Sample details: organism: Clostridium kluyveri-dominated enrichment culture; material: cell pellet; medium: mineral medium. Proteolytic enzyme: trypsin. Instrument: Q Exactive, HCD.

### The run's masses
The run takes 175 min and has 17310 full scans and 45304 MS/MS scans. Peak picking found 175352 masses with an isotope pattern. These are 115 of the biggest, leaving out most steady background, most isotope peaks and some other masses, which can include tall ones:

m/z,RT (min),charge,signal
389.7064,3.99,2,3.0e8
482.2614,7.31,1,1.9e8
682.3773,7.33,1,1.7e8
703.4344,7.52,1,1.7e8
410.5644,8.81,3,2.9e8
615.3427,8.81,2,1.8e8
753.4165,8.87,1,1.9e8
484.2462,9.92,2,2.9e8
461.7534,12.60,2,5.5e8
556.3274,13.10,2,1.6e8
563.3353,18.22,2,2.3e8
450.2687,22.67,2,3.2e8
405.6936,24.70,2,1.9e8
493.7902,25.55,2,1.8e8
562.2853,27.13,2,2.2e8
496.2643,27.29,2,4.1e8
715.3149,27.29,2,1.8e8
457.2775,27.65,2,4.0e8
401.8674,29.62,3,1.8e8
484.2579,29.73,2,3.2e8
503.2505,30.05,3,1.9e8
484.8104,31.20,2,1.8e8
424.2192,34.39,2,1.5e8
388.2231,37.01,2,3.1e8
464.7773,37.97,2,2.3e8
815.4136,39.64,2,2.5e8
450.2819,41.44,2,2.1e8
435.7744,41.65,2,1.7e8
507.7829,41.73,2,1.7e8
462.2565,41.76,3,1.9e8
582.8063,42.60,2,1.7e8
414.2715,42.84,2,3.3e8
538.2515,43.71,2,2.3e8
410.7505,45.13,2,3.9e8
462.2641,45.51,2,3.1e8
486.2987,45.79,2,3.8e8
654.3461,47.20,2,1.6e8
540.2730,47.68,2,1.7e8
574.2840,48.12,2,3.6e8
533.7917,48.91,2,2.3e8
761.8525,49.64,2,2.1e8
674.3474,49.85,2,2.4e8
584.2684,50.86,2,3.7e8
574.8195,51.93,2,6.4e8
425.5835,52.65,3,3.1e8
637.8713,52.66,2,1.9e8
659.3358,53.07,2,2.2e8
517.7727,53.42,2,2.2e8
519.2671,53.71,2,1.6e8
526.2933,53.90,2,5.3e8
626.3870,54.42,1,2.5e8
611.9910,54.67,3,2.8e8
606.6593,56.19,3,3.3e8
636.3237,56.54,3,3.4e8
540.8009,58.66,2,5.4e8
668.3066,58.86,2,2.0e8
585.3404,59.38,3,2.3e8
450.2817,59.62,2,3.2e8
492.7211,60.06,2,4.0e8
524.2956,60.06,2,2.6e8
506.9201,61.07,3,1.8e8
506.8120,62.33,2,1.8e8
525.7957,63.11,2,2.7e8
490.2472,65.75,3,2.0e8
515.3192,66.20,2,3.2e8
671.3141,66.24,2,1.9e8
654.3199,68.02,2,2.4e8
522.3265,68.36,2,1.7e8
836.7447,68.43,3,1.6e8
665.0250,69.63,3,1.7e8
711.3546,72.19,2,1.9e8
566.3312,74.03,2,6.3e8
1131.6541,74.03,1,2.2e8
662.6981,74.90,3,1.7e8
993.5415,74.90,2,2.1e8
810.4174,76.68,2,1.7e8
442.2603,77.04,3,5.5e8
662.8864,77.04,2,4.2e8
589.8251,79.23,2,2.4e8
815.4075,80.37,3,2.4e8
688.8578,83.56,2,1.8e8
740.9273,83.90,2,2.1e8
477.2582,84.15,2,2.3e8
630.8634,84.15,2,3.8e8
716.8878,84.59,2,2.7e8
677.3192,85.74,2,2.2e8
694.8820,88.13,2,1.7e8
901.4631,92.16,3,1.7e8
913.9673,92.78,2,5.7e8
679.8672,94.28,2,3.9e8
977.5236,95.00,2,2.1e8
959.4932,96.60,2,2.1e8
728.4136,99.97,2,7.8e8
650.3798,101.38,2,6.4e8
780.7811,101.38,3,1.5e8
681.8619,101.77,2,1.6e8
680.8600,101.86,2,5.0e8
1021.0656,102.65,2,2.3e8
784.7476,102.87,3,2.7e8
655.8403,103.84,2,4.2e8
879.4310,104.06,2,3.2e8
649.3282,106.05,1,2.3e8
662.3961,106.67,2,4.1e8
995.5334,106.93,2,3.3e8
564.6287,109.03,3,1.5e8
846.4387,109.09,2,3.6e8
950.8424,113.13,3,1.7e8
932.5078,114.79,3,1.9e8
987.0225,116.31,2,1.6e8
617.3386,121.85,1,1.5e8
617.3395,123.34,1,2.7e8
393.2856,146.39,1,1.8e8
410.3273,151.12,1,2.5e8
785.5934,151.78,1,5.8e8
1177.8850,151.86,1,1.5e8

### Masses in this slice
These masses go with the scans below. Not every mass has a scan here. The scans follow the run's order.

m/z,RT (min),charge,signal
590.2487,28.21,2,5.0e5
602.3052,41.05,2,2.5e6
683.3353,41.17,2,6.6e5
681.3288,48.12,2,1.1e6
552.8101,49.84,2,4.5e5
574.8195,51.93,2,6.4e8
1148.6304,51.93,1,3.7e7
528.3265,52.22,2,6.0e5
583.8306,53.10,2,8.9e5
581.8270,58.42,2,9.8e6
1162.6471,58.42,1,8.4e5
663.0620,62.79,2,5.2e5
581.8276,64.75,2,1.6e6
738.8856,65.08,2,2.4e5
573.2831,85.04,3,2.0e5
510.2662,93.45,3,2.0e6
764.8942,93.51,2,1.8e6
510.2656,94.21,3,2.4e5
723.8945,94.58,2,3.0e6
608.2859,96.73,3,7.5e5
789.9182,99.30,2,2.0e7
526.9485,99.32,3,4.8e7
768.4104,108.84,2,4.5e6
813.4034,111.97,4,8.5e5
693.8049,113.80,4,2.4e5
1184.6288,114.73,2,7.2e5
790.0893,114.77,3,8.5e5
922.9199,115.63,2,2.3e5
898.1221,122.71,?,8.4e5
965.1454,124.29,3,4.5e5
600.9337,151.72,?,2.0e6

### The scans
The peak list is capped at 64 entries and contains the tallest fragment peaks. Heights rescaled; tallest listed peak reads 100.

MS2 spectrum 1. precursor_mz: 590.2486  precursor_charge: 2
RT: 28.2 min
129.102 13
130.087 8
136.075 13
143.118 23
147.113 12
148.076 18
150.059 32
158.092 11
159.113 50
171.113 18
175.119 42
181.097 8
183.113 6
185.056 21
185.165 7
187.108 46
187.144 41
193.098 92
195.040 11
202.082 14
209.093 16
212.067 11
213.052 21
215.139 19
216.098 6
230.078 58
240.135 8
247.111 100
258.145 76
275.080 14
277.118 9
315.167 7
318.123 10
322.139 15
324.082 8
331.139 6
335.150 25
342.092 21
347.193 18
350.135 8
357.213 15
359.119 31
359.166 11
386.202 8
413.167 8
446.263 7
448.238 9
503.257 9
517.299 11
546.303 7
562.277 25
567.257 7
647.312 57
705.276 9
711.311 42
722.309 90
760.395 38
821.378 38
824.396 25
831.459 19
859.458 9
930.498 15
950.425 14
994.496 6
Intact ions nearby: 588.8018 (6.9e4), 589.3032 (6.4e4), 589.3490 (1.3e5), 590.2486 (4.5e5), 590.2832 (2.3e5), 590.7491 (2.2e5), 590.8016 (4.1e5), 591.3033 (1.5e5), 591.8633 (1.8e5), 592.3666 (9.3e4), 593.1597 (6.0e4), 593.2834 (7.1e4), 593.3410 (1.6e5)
Annotation:
175.12  y1 +R
335.15  y2 +C[Carbamidomethyl]
448.24  y3 +I
562.28  y4 +N
722.31  y5 +C[Carbamidomethyl]
821.38  y6 +V
950.43  y7 +E
230.08  b2 +DN
359.12  b3 +E
158.09  y1-17
318.12  y2-17
705.28  y5-17
212.07  b2-18
213.05  b2-17
342.09  b3-17
202.08  a2
Candidate peptides:
  DNEVC[Carbamidomethyl]NIC[Carbamidomethyl]R (almost certain)

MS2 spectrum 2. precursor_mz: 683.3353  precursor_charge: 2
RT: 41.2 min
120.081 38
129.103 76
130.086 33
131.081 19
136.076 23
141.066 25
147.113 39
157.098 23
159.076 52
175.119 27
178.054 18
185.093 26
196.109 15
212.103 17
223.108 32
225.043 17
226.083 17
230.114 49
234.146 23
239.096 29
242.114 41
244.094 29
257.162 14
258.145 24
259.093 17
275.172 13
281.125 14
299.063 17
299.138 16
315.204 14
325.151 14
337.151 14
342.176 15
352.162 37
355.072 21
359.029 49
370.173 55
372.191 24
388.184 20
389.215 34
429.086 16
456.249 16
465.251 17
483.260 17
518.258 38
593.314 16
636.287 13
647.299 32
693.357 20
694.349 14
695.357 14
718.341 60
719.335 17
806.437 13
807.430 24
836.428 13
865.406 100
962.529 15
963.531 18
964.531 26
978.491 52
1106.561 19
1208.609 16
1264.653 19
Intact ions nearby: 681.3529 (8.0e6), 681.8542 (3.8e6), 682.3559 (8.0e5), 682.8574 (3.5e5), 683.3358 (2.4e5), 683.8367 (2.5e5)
Annotation: none made
Candidate peptides: unassigned

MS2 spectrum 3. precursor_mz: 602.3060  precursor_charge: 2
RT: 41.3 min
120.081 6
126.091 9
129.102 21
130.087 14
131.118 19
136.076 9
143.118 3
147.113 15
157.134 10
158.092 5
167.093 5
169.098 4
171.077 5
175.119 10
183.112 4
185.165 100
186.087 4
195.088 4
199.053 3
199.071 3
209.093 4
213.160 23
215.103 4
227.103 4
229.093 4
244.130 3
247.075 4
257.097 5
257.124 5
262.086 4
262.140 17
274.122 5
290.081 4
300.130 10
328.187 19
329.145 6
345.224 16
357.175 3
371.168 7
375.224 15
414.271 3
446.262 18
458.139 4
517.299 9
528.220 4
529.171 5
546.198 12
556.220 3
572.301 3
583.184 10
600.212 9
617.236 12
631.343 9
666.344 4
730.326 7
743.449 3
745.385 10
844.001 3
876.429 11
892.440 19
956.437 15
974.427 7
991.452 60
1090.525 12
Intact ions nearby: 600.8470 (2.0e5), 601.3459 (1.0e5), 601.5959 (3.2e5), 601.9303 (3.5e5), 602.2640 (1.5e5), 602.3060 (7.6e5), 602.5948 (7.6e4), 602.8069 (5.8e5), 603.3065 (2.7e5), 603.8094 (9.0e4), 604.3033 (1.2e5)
Annotation:
147.11  y1 +K
262.14  y2 +D
375.22  y3 +I
446.26  y4 +A
517.30  y5 +A
631.34  y6 +N
745.39  y7 +N
876.43  y8 +M
991.45  y9 +D
1090.53  y10 +V
213.16  b2 +IV
328.19  b3 +D
129.10  y1-18
130.09  y1-17
244.13  y2-18
974.43  y9-17
185.17  a2
158.09  internal NA-28
186.09  internal NA
215.10  internal VD
229.09  internal NN
247.08  internal DM
257.12  internal NAA
300.13  internal NNA
371.17  internal NNAA
Candidate peptides:
  IVDMNNAAIDK (almost certain)

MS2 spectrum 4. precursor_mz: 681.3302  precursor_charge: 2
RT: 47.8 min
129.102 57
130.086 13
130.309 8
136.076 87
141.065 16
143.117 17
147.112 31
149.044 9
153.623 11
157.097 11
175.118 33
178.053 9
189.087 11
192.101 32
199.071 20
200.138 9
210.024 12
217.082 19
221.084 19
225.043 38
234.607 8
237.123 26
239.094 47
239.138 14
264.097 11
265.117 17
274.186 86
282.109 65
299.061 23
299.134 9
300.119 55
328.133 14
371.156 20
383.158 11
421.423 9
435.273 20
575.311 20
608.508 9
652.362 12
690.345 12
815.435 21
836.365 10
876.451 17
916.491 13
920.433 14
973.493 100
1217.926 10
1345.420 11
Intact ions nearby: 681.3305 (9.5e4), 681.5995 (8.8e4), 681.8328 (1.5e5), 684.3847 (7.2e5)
Annotation:
175.12  y1 +R
274.19  y2 +V
575.31  y5 +SVD
690.35  y6 +D
876.45  y8 +SV
973.49  y9 +P
217.08  b2 +DT
199.07  b2-18
300.12  b3-18
371.16  b4-18
189.09  a2
Candidate peptides:
  DTTAPSVDSVDVR (almost certain)

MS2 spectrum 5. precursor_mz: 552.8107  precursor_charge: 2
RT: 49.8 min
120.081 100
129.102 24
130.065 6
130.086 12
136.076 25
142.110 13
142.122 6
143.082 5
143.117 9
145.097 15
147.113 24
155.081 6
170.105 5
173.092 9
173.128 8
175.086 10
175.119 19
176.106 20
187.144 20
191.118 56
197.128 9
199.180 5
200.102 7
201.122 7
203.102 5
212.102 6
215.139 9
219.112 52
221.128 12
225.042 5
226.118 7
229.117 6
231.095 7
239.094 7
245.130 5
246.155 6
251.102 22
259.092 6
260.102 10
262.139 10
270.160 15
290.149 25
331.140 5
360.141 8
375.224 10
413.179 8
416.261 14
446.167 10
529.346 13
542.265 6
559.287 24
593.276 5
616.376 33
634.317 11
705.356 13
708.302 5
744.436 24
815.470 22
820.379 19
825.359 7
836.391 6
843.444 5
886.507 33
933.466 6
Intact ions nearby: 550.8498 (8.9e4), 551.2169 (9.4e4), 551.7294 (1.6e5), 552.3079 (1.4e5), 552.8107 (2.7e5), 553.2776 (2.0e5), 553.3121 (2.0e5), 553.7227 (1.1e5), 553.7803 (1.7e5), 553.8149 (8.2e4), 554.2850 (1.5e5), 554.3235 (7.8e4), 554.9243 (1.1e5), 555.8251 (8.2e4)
Annotation:
175.12  y1 +R
246.16  y2 +A
416.26  y4 +AV
529.35  y5 +I
616.38  y6 +S
744.44  y7 +Q
815.47  y8 +A
886.51  y9 +A
219.11  b2 +AF
290.15  b3 +A
191.12  a2
143.08  internal AA
173.13  internal SI-28
200.10  internal AQ
201.12  internal SI
120.08  F immonium
Candidate peptides:
  AFAAQSIAVAR (almost certain)

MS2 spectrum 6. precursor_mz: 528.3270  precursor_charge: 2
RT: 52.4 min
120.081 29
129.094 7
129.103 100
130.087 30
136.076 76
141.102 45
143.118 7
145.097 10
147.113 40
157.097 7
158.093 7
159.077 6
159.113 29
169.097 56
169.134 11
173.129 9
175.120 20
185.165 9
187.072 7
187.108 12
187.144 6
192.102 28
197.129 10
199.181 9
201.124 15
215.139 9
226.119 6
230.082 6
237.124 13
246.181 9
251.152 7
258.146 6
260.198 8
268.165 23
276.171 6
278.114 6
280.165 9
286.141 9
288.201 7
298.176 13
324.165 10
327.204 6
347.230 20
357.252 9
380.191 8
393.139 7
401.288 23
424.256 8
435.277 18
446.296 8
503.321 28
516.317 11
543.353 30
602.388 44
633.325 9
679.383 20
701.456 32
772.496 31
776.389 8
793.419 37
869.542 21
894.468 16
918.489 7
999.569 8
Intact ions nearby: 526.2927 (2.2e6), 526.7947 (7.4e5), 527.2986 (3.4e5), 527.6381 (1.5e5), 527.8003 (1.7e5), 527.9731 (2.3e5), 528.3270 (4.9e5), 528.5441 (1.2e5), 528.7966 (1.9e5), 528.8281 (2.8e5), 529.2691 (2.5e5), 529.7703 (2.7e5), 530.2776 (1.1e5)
Annotation:
147.11  y1 +K
260.20  y2 +I
347.23  y3 +S
446.30  y4 +V
503.32  y5 +G
602.39  y6 +V
701.46  y7 +V
772.50  y8 +A
869.54  y9 +P
435.28  y9^2
187.11  b2 +VS
129.10  y1-18
130.09  y1-17
169.10  b2-18
159.11  a2
268.17  internal PAV
327.20  internal AVVG
424.26  internal PAVVG
Candidate peptides:
  VSPAVVGVSIK (almost certain)

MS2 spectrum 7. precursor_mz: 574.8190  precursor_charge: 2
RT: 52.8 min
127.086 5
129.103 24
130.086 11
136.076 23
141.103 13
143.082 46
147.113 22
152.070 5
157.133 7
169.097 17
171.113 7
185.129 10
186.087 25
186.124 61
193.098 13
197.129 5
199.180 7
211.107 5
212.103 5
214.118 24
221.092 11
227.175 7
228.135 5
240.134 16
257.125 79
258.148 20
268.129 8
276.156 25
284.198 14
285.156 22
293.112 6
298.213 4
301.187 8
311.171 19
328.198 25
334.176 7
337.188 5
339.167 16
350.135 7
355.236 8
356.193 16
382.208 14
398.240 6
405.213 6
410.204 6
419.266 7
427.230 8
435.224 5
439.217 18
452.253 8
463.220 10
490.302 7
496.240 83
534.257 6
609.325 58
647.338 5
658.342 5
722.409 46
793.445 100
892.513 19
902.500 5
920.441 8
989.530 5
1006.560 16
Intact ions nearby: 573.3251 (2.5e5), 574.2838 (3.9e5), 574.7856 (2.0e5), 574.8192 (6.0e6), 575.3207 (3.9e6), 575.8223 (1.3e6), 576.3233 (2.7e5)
Annotation:
147.11  y1 +K
276.16  y2 +E
439.22  y3 +Y
496.24  y4 +G
609.33  y5 +I
722.41  y6 +L
793.45  y7 +A
892.51  y8 +V
1006.56  y9 +N
143.08  b2 +AA
257.13  b3 +N
356.19  b4 +V
427.23  b5 +A
129.10  y1-18
130.09  y1-17
258.15  y2-18
989.53  y9-17
339.17  b4-17
410.20  b5-17
328.20  a4
157.13  internal AL-28
171.11  internal VA
185.13  internal AL
186.09  internal AN
186.12  internal NV-28
193.10  internal GY-28
199.18  internal LI-28
214.12  internal NV
221.09  internal GY
227.18  internal LI
284.20  internal VAL
285.16  internal ANV
293.11  internal YE
298.21  internal ALI
334.18  internal IGY
350.14  internal GYE
355.24  internal ALIG
398.24  internal NVAL
463.22  internal IGYE
136.08  Y immonium
Candidate peptides:
  AANVALIGYEK (almost certain)

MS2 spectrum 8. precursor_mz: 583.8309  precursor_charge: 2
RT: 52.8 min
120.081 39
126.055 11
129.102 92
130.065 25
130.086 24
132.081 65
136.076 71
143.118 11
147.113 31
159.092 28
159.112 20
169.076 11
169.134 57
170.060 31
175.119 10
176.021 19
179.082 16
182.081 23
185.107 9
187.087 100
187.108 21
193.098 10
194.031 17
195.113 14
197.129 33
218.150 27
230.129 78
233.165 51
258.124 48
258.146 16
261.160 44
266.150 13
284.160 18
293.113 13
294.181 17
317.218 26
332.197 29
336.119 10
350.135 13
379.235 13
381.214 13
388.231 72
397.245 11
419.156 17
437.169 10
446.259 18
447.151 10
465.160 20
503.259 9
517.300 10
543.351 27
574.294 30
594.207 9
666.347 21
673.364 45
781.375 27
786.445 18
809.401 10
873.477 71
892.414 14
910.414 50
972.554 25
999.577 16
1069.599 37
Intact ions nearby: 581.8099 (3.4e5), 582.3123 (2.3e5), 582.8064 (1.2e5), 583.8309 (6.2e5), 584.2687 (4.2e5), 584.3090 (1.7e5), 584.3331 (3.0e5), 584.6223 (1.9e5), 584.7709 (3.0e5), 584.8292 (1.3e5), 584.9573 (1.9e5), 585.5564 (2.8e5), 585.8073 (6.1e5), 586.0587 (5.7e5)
Annotation:
175.12  y1 +R
388.23  y4 +GVG
503.26  y5 +D
574.29  y6 +A
673.36  y7 +V
786.45  y8 +I
873.48  y9 +S
972.55  y10 +V
1069.60  y11 +P
195.11  b2 +PP
294.18  b3 +V
381.21  b4 +S
266.15  internal PVS-18
284.16  internal PVS
397.25  internal PVSI
Candidate peptides:
  PPVSIVADGVGR (almost certain)

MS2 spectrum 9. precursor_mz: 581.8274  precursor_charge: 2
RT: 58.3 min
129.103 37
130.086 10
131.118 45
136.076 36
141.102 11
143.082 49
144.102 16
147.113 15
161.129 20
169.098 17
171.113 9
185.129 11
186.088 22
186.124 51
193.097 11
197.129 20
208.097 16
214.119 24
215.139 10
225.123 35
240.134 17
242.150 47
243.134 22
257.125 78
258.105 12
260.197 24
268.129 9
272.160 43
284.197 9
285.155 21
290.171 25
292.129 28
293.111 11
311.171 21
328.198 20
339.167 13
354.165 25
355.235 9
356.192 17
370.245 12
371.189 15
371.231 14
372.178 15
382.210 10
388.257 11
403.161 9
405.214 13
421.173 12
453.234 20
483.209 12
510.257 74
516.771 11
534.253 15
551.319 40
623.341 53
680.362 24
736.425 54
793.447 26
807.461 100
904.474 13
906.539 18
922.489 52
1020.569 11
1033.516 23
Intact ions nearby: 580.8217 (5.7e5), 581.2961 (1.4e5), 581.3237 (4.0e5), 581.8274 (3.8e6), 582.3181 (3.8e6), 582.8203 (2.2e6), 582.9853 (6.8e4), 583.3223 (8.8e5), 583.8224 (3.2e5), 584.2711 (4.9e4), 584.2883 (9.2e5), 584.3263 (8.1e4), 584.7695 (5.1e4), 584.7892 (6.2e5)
Against scan 7, this peptide measures about 14.02 Da heavier. The peaks in common include scan 7's b2, b3, b4 and y1. Moved by the same mass: scan 7's y2 to 290.17, y3 to 453.23, y4 to 510.26, y5 to 623.34, y6 to 736.43.
Annotation:
147.11  y1 +K
290.17  y2 +E[Methyl]
453.23  y3 +Y
510.26  y4 +G
623.34  y5 +I
736.43  y6 +L
807.46  y7 +A
906.54  y8 +V
1020.57  y9 +N
143.08  b2 +AA
257.13  b3 +N
356.19  b4 +V
129.10  y1-18
130.09  y1-17
272.16  y2-18
339.17  b4-17
328.20  a4
284.20  internal VAL
285.16  internal ANV
355.24  internal ALIG
136.08  Y immonium
Candidate peptides:
  AANVALIGYE[Methyl]K (highly likely)

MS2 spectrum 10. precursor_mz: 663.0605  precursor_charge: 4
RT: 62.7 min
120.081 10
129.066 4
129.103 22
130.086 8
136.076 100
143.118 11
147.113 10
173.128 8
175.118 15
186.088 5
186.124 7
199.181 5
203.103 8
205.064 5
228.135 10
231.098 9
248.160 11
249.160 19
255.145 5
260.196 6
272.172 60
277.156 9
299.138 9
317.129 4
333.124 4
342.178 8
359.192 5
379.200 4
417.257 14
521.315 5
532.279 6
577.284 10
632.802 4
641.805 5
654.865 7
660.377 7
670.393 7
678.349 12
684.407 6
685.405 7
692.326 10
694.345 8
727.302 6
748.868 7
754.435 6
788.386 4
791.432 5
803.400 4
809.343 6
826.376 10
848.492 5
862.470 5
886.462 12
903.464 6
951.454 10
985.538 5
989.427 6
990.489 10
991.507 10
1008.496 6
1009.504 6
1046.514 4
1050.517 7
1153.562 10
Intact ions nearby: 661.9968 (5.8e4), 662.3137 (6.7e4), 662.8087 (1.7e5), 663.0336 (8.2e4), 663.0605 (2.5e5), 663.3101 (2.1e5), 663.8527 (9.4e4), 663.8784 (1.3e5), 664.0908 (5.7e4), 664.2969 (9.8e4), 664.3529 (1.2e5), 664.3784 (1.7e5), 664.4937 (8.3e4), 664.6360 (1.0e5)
Annotation:
175.12  y1 +R
417.26  y3 +KN
532.28  y4 +D
660.38  y5 +K
903.46  y7 +NE
990.49  y8 +S
1153.56  y9 +Y
577.28  y9^2
641.81  y10^2 +E
692.33  y11^2 +T
748.87  y12^2 +L
299.14  b3 +SPN
727.30  b7
826.38  b8 +V
989.43  b9 +Y
632.80  y10-18^2
809.34  b8-17
136.08  Y immonium
Candidate peptides:
  SPNANENVYYLTEYSNEKDKNR selected as M+1 (almost certain)

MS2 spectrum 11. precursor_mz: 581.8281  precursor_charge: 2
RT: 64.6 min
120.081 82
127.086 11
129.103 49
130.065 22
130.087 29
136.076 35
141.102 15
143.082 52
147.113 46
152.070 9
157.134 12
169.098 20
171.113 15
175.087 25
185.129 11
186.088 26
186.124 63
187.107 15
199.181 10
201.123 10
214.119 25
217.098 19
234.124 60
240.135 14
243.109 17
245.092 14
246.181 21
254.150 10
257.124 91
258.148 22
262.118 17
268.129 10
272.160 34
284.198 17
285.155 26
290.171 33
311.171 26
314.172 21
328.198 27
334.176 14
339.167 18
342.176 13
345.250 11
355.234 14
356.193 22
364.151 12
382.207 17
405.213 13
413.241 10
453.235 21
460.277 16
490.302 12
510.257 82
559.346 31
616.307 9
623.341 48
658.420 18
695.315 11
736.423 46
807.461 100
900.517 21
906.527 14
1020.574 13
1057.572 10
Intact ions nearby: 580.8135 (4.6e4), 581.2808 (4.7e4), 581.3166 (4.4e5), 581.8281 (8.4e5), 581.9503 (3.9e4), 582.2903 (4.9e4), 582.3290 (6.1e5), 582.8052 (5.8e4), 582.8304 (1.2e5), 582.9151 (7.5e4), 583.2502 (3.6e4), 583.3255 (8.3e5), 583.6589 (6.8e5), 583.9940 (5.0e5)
Same precursor as scan 9, but 6 min later. Recurring here: that scan's y2, y3, y4, y5, y6, y7, y8 and y9.
Annotation:
147.11  y1 +K
290.17  y2 +E[Methyl]
453.24  y3 +Y
510.26  y4 +G
623.34  y5 +I
736.42  y6 +L
807.46  y7 +A
906.53  y8 +V
1020.57  y9 +N
143.08  b2 +AA
257.12  b3 +N
356.19  b4 +V
129.10  y1-18
130.09  y1-17
272.16  y2-18
339.17  b4-17
328.20  a4
157.13  internal AL-28
171.11  internal VA
185.13  internal AL
186.09  internal AN
186.12  internal NV-28
214.12  internal NV
284.20  internal VAL
285.16  internal ANV
334.18  internal IGY
355.23  internal ALIG
364.15  internal GYE[Methyl]
136.08  Y immonium
Candidate peptides:
  AANVALIGYE[Methyl]K (highly likely)

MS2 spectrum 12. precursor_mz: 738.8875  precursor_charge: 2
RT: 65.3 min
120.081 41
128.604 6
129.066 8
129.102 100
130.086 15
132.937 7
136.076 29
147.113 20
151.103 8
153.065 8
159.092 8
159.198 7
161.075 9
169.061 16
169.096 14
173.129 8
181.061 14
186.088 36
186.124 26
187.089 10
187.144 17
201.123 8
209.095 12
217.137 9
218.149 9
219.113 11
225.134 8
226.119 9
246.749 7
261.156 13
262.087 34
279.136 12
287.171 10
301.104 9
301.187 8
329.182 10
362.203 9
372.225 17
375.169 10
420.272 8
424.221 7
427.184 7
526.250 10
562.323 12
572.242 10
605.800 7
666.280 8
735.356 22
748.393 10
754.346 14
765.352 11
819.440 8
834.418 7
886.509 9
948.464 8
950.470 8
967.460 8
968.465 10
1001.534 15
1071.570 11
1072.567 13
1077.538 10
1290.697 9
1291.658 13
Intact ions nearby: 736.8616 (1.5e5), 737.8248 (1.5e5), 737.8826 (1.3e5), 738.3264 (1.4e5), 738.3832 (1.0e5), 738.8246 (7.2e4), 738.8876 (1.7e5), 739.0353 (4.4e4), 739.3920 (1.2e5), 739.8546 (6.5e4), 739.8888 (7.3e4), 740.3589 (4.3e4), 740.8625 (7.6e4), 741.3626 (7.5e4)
Annotation:
147.11  y1 +K
261.16  y2 +N
362.20  y3 +T
562.32  y5 +SL
748.39  y6 +W
819.44  y7 +A
948.46  y8 +E
1077.54  y9 +E
1291.66  y11 +TL
186.12  b2 +GK
287.17  b3 +T
129.10  y1-18
130.09  y1-17
169.10  b2-17
329.18  internal LTN
159.09  W immonium
Candidate peptides:
  GKTLEEAWSLTNK (almost certain)

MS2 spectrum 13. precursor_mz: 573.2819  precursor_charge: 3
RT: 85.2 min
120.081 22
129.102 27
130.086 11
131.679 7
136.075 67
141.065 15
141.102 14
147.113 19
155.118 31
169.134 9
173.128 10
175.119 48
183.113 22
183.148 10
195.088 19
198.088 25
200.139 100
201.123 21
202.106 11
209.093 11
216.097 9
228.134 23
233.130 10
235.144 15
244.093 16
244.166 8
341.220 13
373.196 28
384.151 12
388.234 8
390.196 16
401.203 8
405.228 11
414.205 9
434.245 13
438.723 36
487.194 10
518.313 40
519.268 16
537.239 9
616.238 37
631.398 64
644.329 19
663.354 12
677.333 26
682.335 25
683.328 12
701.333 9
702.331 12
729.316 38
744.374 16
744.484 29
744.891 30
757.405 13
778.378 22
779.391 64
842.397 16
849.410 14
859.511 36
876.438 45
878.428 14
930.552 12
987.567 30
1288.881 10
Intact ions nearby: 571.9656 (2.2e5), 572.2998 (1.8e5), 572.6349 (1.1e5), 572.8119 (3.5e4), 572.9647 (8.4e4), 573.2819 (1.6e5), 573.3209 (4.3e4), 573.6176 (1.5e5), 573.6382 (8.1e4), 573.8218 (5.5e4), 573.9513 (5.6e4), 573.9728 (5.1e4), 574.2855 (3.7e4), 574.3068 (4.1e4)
Annotation:
175.12  y1 +R
388.23  y3 +VN
519.27  y4 +M
682.34  y5 +Y
779.39  y6 +P
390.20  y6^2
876.44  y7 +P
438.72  y7^2
195.09  b2 +HG
487.19  b4 +YE
616.24  b5 +E
729.32  b6 +I
842.40  b7 +L
702.33  internal PPYMVN
136.08  Y immonium
Candidate peptides:
  HGYEEILPPYMVNR (almost certain)

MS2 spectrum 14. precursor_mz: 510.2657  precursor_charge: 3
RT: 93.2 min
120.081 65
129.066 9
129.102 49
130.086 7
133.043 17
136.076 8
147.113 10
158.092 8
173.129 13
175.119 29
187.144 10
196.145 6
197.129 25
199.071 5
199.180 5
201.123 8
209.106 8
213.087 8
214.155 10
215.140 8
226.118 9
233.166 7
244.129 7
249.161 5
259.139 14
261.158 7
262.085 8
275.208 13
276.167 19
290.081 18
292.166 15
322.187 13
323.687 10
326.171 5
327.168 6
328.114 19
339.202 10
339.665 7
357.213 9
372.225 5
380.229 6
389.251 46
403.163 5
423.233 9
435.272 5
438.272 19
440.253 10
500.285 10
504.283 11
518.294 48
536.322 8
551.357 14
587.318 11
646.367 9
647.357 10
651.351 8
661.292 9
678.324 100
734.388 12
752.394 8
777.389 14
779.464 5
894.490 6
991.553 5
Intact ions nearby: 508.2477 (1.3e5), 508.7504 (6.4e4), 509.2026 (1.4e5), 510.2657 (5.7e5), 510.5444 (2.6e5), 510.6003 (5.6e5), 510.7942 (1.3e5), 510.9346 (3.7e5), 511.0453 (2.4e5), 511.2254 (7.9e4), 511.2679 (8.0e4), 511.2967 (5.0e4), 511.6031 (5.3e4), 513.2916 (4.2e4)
Annotation:
175.12  y1 +R
276.17  y2 +T
389.25  y3 +I
518.29  y4 +E
678.32  y5 +C[Carbamidomethyl]
339.67  y5^2
777.39  y6 +V
244.13  b2 +DK
357.21  b3 +L
504.28  b4 +F
651.35  b5 +F
752.39  b6 +T
158.09  y1-17
259.14  y2-17
372.23  y3-17
500.29  y4-18
661.29  y5-17
226.12  b2-18
339.20  b3-18
734.39  b6-18
173.13  internal TV-28
187.14  internal IT-28
197.13  internal IT-18
201.12  internal TV
215.14  internal IT
233.17  internal LF-28
261.16  internal LF
262.09  internal C[Carbamidomethyl]E-28
290.08  internal C[Carbamidomethyl]E
403.16  internal C[Carbamidomethyl]EI
536.32  internal KLFF
120.08  F immonium
133.04  C(cam) immonium
Candidate peptides:
  DKLFFTVC[Carbamidomethyl]EITR (almost certain)

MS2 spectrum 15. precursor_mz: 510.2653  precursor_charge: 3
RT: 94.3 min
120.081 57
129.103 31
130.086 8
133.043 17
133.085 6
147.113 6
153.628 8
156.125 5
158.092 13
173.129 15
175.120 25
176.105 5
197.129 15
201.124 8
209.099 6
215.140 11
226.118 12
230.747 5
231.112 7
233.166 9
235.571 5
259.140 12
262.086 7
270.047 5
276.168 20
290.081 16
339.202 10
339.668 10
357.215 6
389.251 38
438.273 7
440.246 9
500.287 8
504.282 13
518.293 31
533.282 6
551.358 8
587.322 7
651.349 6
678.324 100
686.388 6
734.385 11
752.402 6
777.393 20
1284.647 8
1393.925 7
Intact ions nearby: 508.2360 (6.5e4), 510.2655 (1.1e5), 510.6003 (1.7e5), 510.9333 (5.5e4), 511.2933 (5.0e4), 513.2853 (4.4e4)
Same precursor as scan 14. The peaks in common include that scan's b6, y1, y2, y3, y4, y5, y5^2 and y6.
Annotation:
175.12  y1 +R
276.17  y2 +T
389.25  y3 +I
518.29  y4 +E
678.32  y5 +C[Carbamidomethyl]
339.67  y5^2
777.39  y6 +V
357.22  b3 +DKL
504.28  b4 +F
651.35  b5 +F
752.40  b6 +T
158.09  y1-17
259.14  y2-17
500.29  y4-18
226.12  b2-18
339.20  b3-18
734.39  b6-18
173.13  internal TV-28
197.13  internal IT-18
201.12  internal TV
215.14  internal IT
262.09  internal C[Carbamidomethyl]E-28
290.08  internal C[Carbamidomethyl]E
120.08  F immonium
133.04  C(cam) immonium
Candidate peptides:
  DKLFFTVC[Carbamidomethyl]EITR (almost certain)

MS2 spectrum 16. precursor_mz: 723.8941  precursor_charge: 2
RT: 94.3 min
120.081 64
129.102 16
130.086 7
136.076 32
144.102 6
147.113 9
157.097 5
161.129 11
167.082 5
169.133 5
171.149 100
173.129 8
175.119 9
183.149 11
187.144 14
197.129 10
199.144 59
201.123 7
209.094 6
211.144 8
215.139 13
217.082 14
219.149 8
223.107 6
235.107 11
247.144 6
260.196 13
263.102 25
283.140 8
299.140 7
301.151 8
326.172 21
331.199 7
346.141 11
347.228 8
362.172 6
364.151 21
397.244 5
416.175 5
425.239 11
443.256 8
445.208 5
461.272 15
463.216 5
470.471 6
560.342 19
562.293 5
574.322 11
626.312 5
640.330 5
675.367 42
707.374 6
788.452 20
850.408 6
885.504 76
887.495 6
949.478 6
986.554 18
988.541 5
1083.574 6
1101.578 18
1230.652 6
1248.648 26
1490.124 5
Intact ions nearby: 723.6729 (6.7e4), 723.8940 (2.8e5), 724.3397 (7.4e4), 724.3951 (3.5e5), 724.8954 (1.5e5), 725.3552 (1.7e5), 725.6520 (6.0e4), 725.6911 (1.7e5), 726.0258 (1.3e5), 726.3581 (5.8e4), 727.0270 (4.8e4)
Annotation: none made
Candidate peptides: no confident match

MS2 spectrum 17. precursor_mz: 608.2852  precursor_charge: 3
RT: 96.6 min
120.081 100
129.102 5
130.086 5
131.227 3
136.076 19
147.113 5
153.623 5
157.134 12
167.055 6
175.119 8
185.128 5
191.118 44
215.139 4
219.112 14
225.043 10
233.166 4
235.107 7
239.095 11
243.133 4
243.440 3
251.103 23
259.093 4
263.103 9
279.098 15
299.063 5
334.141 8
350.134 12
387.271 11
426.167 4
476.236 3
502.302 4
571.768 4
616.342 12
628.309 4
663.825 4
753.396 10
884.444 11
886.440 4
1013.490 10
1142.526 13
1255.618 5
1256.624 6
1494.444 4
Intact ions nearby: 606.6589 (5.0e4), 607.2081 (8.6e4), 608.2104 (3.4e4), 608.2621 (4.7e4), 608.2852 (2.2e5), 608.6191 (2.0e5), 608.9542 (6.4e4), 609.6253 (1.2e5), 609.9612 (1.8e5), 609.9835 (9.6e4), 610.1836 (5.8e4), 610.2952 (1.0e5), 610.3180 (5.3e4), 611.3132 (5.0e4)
Annotation:
175.12  y1 +R
387.27  y3 +VL
502.30  y4 +D
616.34  y5 +N
753.40  y6 +H
884.44  y7 +M
1013.49  y8 +E
1142.53  y9 +E
571.77  y9^2
1255.62  y10 +L
628.31  y10^2
663.83  y11^2 +A
219.11  b2 +AF
334.14  b3 +D
191.12  a2
157.13  internal AL-28
185.13  internal AL
215.14  internal LE-28
235.11  internal YA
243.13  internal LE
251.10  internal DY-28
259.09  internal EE
263.10  internal FD
279.10  internal DY
350.13  internal DYA
426.17  internal FDY
120.08  F immonium
136.08  Y immonium
1256.62  y10 M+1
Candidate peptides:
  AFDYALEEMHNDVLR (almost certain)

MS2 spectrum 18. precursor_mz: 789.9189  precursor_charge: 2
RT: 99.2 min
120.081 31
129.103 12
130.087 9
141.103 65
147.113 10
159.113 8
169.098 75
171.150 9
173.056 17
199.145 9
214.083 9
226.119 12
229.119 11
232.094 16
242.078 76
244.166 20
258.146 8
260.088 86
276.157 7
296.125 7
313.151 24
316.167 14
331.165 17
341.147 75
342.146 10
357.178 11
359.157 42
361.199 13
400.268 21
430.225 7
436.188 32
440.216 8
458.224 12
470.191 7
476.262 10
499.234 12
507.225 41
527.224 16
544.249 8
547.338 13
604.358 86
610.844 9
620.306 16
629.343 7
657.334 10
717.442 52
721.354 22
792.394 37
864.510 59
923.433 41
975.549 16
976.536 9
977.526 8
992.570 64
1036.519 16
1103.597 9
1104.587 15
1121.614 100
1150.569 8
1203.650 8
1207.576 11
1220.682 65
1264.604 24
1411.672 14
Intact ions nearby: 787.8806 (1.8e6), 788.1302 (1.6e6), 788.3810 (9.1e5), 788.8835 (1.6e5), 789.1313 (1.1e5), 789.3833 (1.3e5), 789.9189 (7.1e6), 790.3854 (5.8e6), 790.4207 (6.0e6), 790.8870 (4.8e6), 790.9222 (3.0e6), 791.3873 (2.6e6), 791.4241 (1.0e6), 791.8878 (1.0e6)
Annotation:
147.11  y1 +K
244.17  y2 +P
400.27  y3 +R
547.34  y4 +F
604.36  y5 +G
717.44  y6 +I
864.51  y7 +F
992.57  y8 +Q
1121.61  y9 +E
1220.68  y10 +V
610.84  y10^2
173.06  b2 +DG
260.09  b3 +S
359.16  b4 +V
458.22  b5 +V
129.10  y1-18
130.09  y1-17
975.55  y8-17
1103.60  y9-18
1104.59  y9-17
1203.65  y10-17
242.08  b3-18
341.15  b4-18
440.22  b5-18
232.09  a3
331.17  a4
171.15  internal VV-28
199.15  internal VV
229.12  internal VE
357.18  internal VEQ
361.20  internal GFR
120.08  F immonium
Candidate peptides:
  DGSVVEQFIGFRPK (almost certain)

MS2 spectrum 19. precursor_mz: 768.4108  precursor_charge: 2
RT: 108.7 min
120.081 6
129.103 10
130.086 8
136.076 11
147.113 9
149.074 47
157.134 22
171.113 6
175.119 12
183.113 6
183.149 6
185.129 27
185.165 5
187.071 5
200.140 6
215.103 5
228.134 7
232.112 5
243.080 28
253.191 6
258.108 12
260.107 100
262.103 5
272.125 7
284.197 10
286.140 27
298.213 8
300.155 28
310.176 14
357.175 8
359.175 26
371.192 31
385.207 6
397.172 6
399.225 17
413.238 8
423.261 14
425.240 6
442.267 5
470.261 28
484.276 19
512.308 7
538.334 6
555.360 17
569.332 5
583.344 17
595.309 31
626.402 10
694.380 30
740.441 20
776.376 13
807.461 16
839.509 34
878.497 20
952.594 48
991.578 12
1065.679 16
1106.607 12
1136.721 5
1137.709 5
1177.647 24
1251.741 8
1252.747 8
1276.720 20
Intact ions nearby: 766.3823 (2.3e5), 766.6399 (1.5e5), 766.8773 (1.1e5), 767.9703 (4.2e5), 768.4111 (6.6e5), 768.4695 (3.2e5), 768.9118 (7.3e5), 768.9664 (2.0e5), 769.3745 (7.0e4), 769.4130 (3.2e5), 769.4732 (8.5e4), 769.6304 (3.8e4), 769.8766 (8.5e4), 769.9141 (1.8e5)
Annotation:
147.11  y1 +K
310.18  y2 +Y
423.26  y3 +L
595.31  y5 +GD
694.38  y6 +V
807.46  y7 +I
878.50  y8 +A
991.58  y9 +L
1106.61  y10 +D
1177.65  y11 +A
1276.72  y12 +V
260.11  b2 +MQ
359.18  b3 +V
129.10  y1-18
130.09  y1-17
243.08  b2-17
232.11  a2
272.13  internal VGD
284.20  internal AIV
286.14  internal VAD
298.21  internal LAI
300.16  internal ADL
371.19  internal ADLA
385.21  internal IVGD
399.23  internal VADL
413.24  internal DLAI
136.08  Y immonium
Candidate peptides:
  MQVADLAIVGDLYK (almost certain)

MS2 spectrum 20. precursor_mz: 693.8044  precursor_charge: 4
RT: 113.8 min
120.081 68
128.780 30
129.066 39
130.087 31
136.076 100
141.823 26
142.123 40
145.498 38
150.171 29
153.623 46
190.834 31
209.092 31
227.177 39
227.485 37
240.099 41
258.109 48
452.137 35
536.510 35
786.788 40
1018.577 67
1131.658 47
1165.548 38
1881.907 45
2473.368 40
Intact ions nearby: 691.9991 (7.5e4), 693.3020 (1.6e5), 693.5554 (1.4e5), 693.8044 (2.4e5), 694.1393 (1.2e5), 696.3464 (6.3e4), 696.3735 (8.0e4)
Annotation: none made
Candidate peptides: none found

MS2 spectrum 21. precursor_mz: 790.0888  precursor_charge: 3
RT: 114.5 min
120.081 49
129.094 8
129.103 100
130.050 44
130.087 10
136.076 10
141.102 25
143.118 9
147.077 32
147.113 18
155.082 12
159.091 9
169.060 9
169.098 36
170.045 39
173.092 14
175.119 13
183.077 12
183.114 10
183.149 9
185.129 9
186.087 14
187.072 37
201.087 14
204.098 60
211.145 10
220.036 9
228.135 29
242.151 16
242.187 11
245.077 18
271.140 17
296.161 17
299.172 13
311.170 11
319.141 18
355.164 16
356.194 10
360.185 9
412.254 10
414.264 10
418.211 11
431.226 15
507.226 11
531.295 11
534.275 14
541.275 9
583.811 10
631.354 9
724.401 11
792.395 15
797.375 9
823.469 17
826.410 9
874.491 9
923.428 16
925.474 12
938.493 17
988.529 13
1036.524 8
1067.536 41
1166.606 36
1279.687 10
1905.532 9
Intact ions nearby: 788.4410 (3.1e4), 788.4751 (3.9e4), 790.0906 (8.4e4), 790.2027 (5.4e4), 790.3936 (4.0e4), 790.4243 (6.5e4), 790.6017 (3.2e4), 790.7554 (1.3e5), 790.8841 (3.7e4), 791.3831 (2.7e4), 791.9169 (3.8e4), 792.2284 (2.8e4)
Annotation:
147.08  y1 +Q
204.10  y2 +G
360.19  y4 +GV
431.23  y5 +A
242.15  b3 +AGI
724.40  b7
823.47  b8 +V
938.49  b9 +D
1067.54  b10 +E
534.28  b10^2
1166.61  b11 +V
583.81  b11^2
1279.69  b12 +I
130.05  y1-17
186.09  y2-18
187.07  y2-17
925.47  y10-17
228.14  internal AGV
271.14  internal GNV
319.14  internal FGN
355.16  internal PEQ
356.19  internal QAGV
412.25  internal VIQA
418.21  internal FGNV
120.08  F immonium
Candidate peptides:
  AGIKPEQVDEVIFGNVIQAGVGQ (almost certain)

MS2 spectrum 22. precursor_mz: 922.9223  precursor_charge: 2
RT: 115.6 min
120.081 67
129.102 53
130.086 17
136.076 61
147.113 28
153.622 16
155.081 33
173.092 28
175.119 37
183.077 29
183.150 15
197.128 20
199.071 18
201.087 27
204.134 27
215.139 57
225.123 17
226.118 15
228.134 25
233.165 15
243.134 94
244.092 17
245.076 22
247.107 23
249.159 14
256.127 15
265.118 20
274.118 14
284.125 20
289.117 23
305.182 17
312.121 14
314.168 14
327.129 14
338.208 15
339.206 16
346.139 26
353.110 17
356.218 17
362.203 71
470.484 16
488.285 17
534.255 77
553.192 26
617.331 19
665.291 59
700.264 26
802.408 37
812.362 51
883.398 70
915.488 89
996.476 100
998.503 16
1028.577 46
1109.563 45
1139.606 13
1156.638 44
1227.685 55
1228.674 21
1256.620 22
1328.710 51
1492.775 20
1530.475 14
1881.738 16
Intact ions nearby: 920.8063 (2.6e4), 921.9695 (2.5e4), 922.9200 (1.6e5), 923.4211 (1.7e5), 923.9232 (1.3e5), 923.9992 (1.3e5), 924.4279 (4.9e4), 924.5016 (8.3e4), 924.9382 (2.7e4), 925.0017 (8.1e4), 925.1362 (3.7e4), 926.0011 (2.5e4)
Annotation:
147.11  y1 +K
204.13  y2 +G
305.18  y3 +T
362.20  y4 +G
534.26  y6 +GD
665.29  y7 +M
812.36  y8 +F
883.40  y9 +A
996.48  y10 +L
1109.56  y11 +I
201.09  b2 +EA
129.10  y1-18
130.09  y1-17
183.08  b2-18
312.12  b3-18
173.09  a2
120.08  F immonium
Candidate peptides:
  EAEDGSFILAFMGDGTGK (almost certain)

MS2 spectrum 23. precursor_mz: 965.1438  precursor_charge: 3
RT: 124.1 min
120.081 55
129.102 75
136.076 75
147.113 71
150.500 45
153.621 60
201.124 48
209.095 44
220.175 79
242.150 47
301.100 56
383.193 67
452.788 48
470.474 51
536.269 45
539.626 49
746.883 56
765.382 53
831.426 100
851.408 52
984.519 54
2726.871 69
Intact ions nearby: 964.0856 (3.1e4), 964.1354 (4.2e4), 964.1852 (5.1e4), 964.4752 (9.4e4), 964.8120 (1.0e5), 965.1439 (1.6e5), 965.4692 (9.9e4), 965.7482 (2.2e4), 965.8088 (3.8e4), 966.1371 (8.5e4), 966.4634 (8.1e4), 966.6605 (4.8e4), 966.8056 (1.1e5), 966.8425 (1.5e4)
Annotation:
147.11  y1 +K
765.38  y7
383.19  y7^2
242.15  b3 +AAV
129.10  y1-18
Candidate peptides:
  AAVEAGAPDGLIQC[Carbamidomethyl]MSILTVEGTAELM[Oxidation]K selected as M+2 (about even)

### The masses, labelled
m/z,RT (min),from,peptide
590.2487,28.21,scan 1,DNEVC[Carbamidomethyl]NIC[Carbamidomethyl]R
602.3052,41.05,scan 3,IVDMNNAAIDK
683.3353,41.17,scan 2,not assigned
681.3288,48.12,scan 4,DTTAPSVDSVDVR
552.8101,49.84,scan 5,AFAAQSIAVAR
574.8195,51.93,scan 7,AANVALIGYEK
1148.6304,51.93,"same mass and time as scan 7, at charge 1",AANVALIGYEK
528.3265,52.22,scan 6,VSPAVVGVSIK
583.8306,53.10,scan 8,PPVSIVADGVGR
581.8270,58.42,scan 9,AANVALIGYE[Methyl]K
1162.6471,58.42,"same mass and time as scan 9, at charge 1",AANVALIGYE[Methyl]K
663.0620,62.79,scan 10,SPNANENVYYLTEYSNEKDKNR selected as M+1
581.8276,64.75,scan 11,AANVALIGYE[Methyl]K
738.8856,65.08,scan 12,GKTLEEAWSLTNK
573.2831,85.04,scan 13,HGYEEILPPYMVNR
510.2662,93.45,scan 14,DKLFFTVC[Carbamidomethyl]EITR
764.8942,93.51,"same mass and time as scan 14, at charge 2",DKLFFTVC[Carbamidomethyl]EITR
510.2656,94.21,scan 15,DKLFFTVC[Carbamidomethyl]EITR
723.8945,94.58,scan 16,not assigned
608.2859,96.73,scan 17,AFDYALEEMHNDVLR
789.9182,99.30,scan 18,DGSVVEQFIGFRPK
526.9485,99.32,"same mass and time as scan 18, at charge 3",DGSVVEQFIGFRPK
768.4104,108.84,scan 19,MQVADLAIVGDLYK
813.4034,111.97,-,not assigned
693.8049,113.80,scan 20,not assigned
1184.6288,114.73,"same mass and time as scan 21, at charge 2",AGIKPEQVDEVIFGNVIQAGVGQ
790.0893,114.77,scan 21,AGIKPEQVDEVIFGNVIQAGVGQ
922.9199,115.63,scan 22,EAEDGSFILAFMGDGTGK
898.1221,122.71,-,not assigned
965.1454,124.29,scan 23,AAVEAGAPDGLIQC[Carbamidomethyl]MSILTVEGTAELM[Oxidation]K selected as M+2 (uncertain)
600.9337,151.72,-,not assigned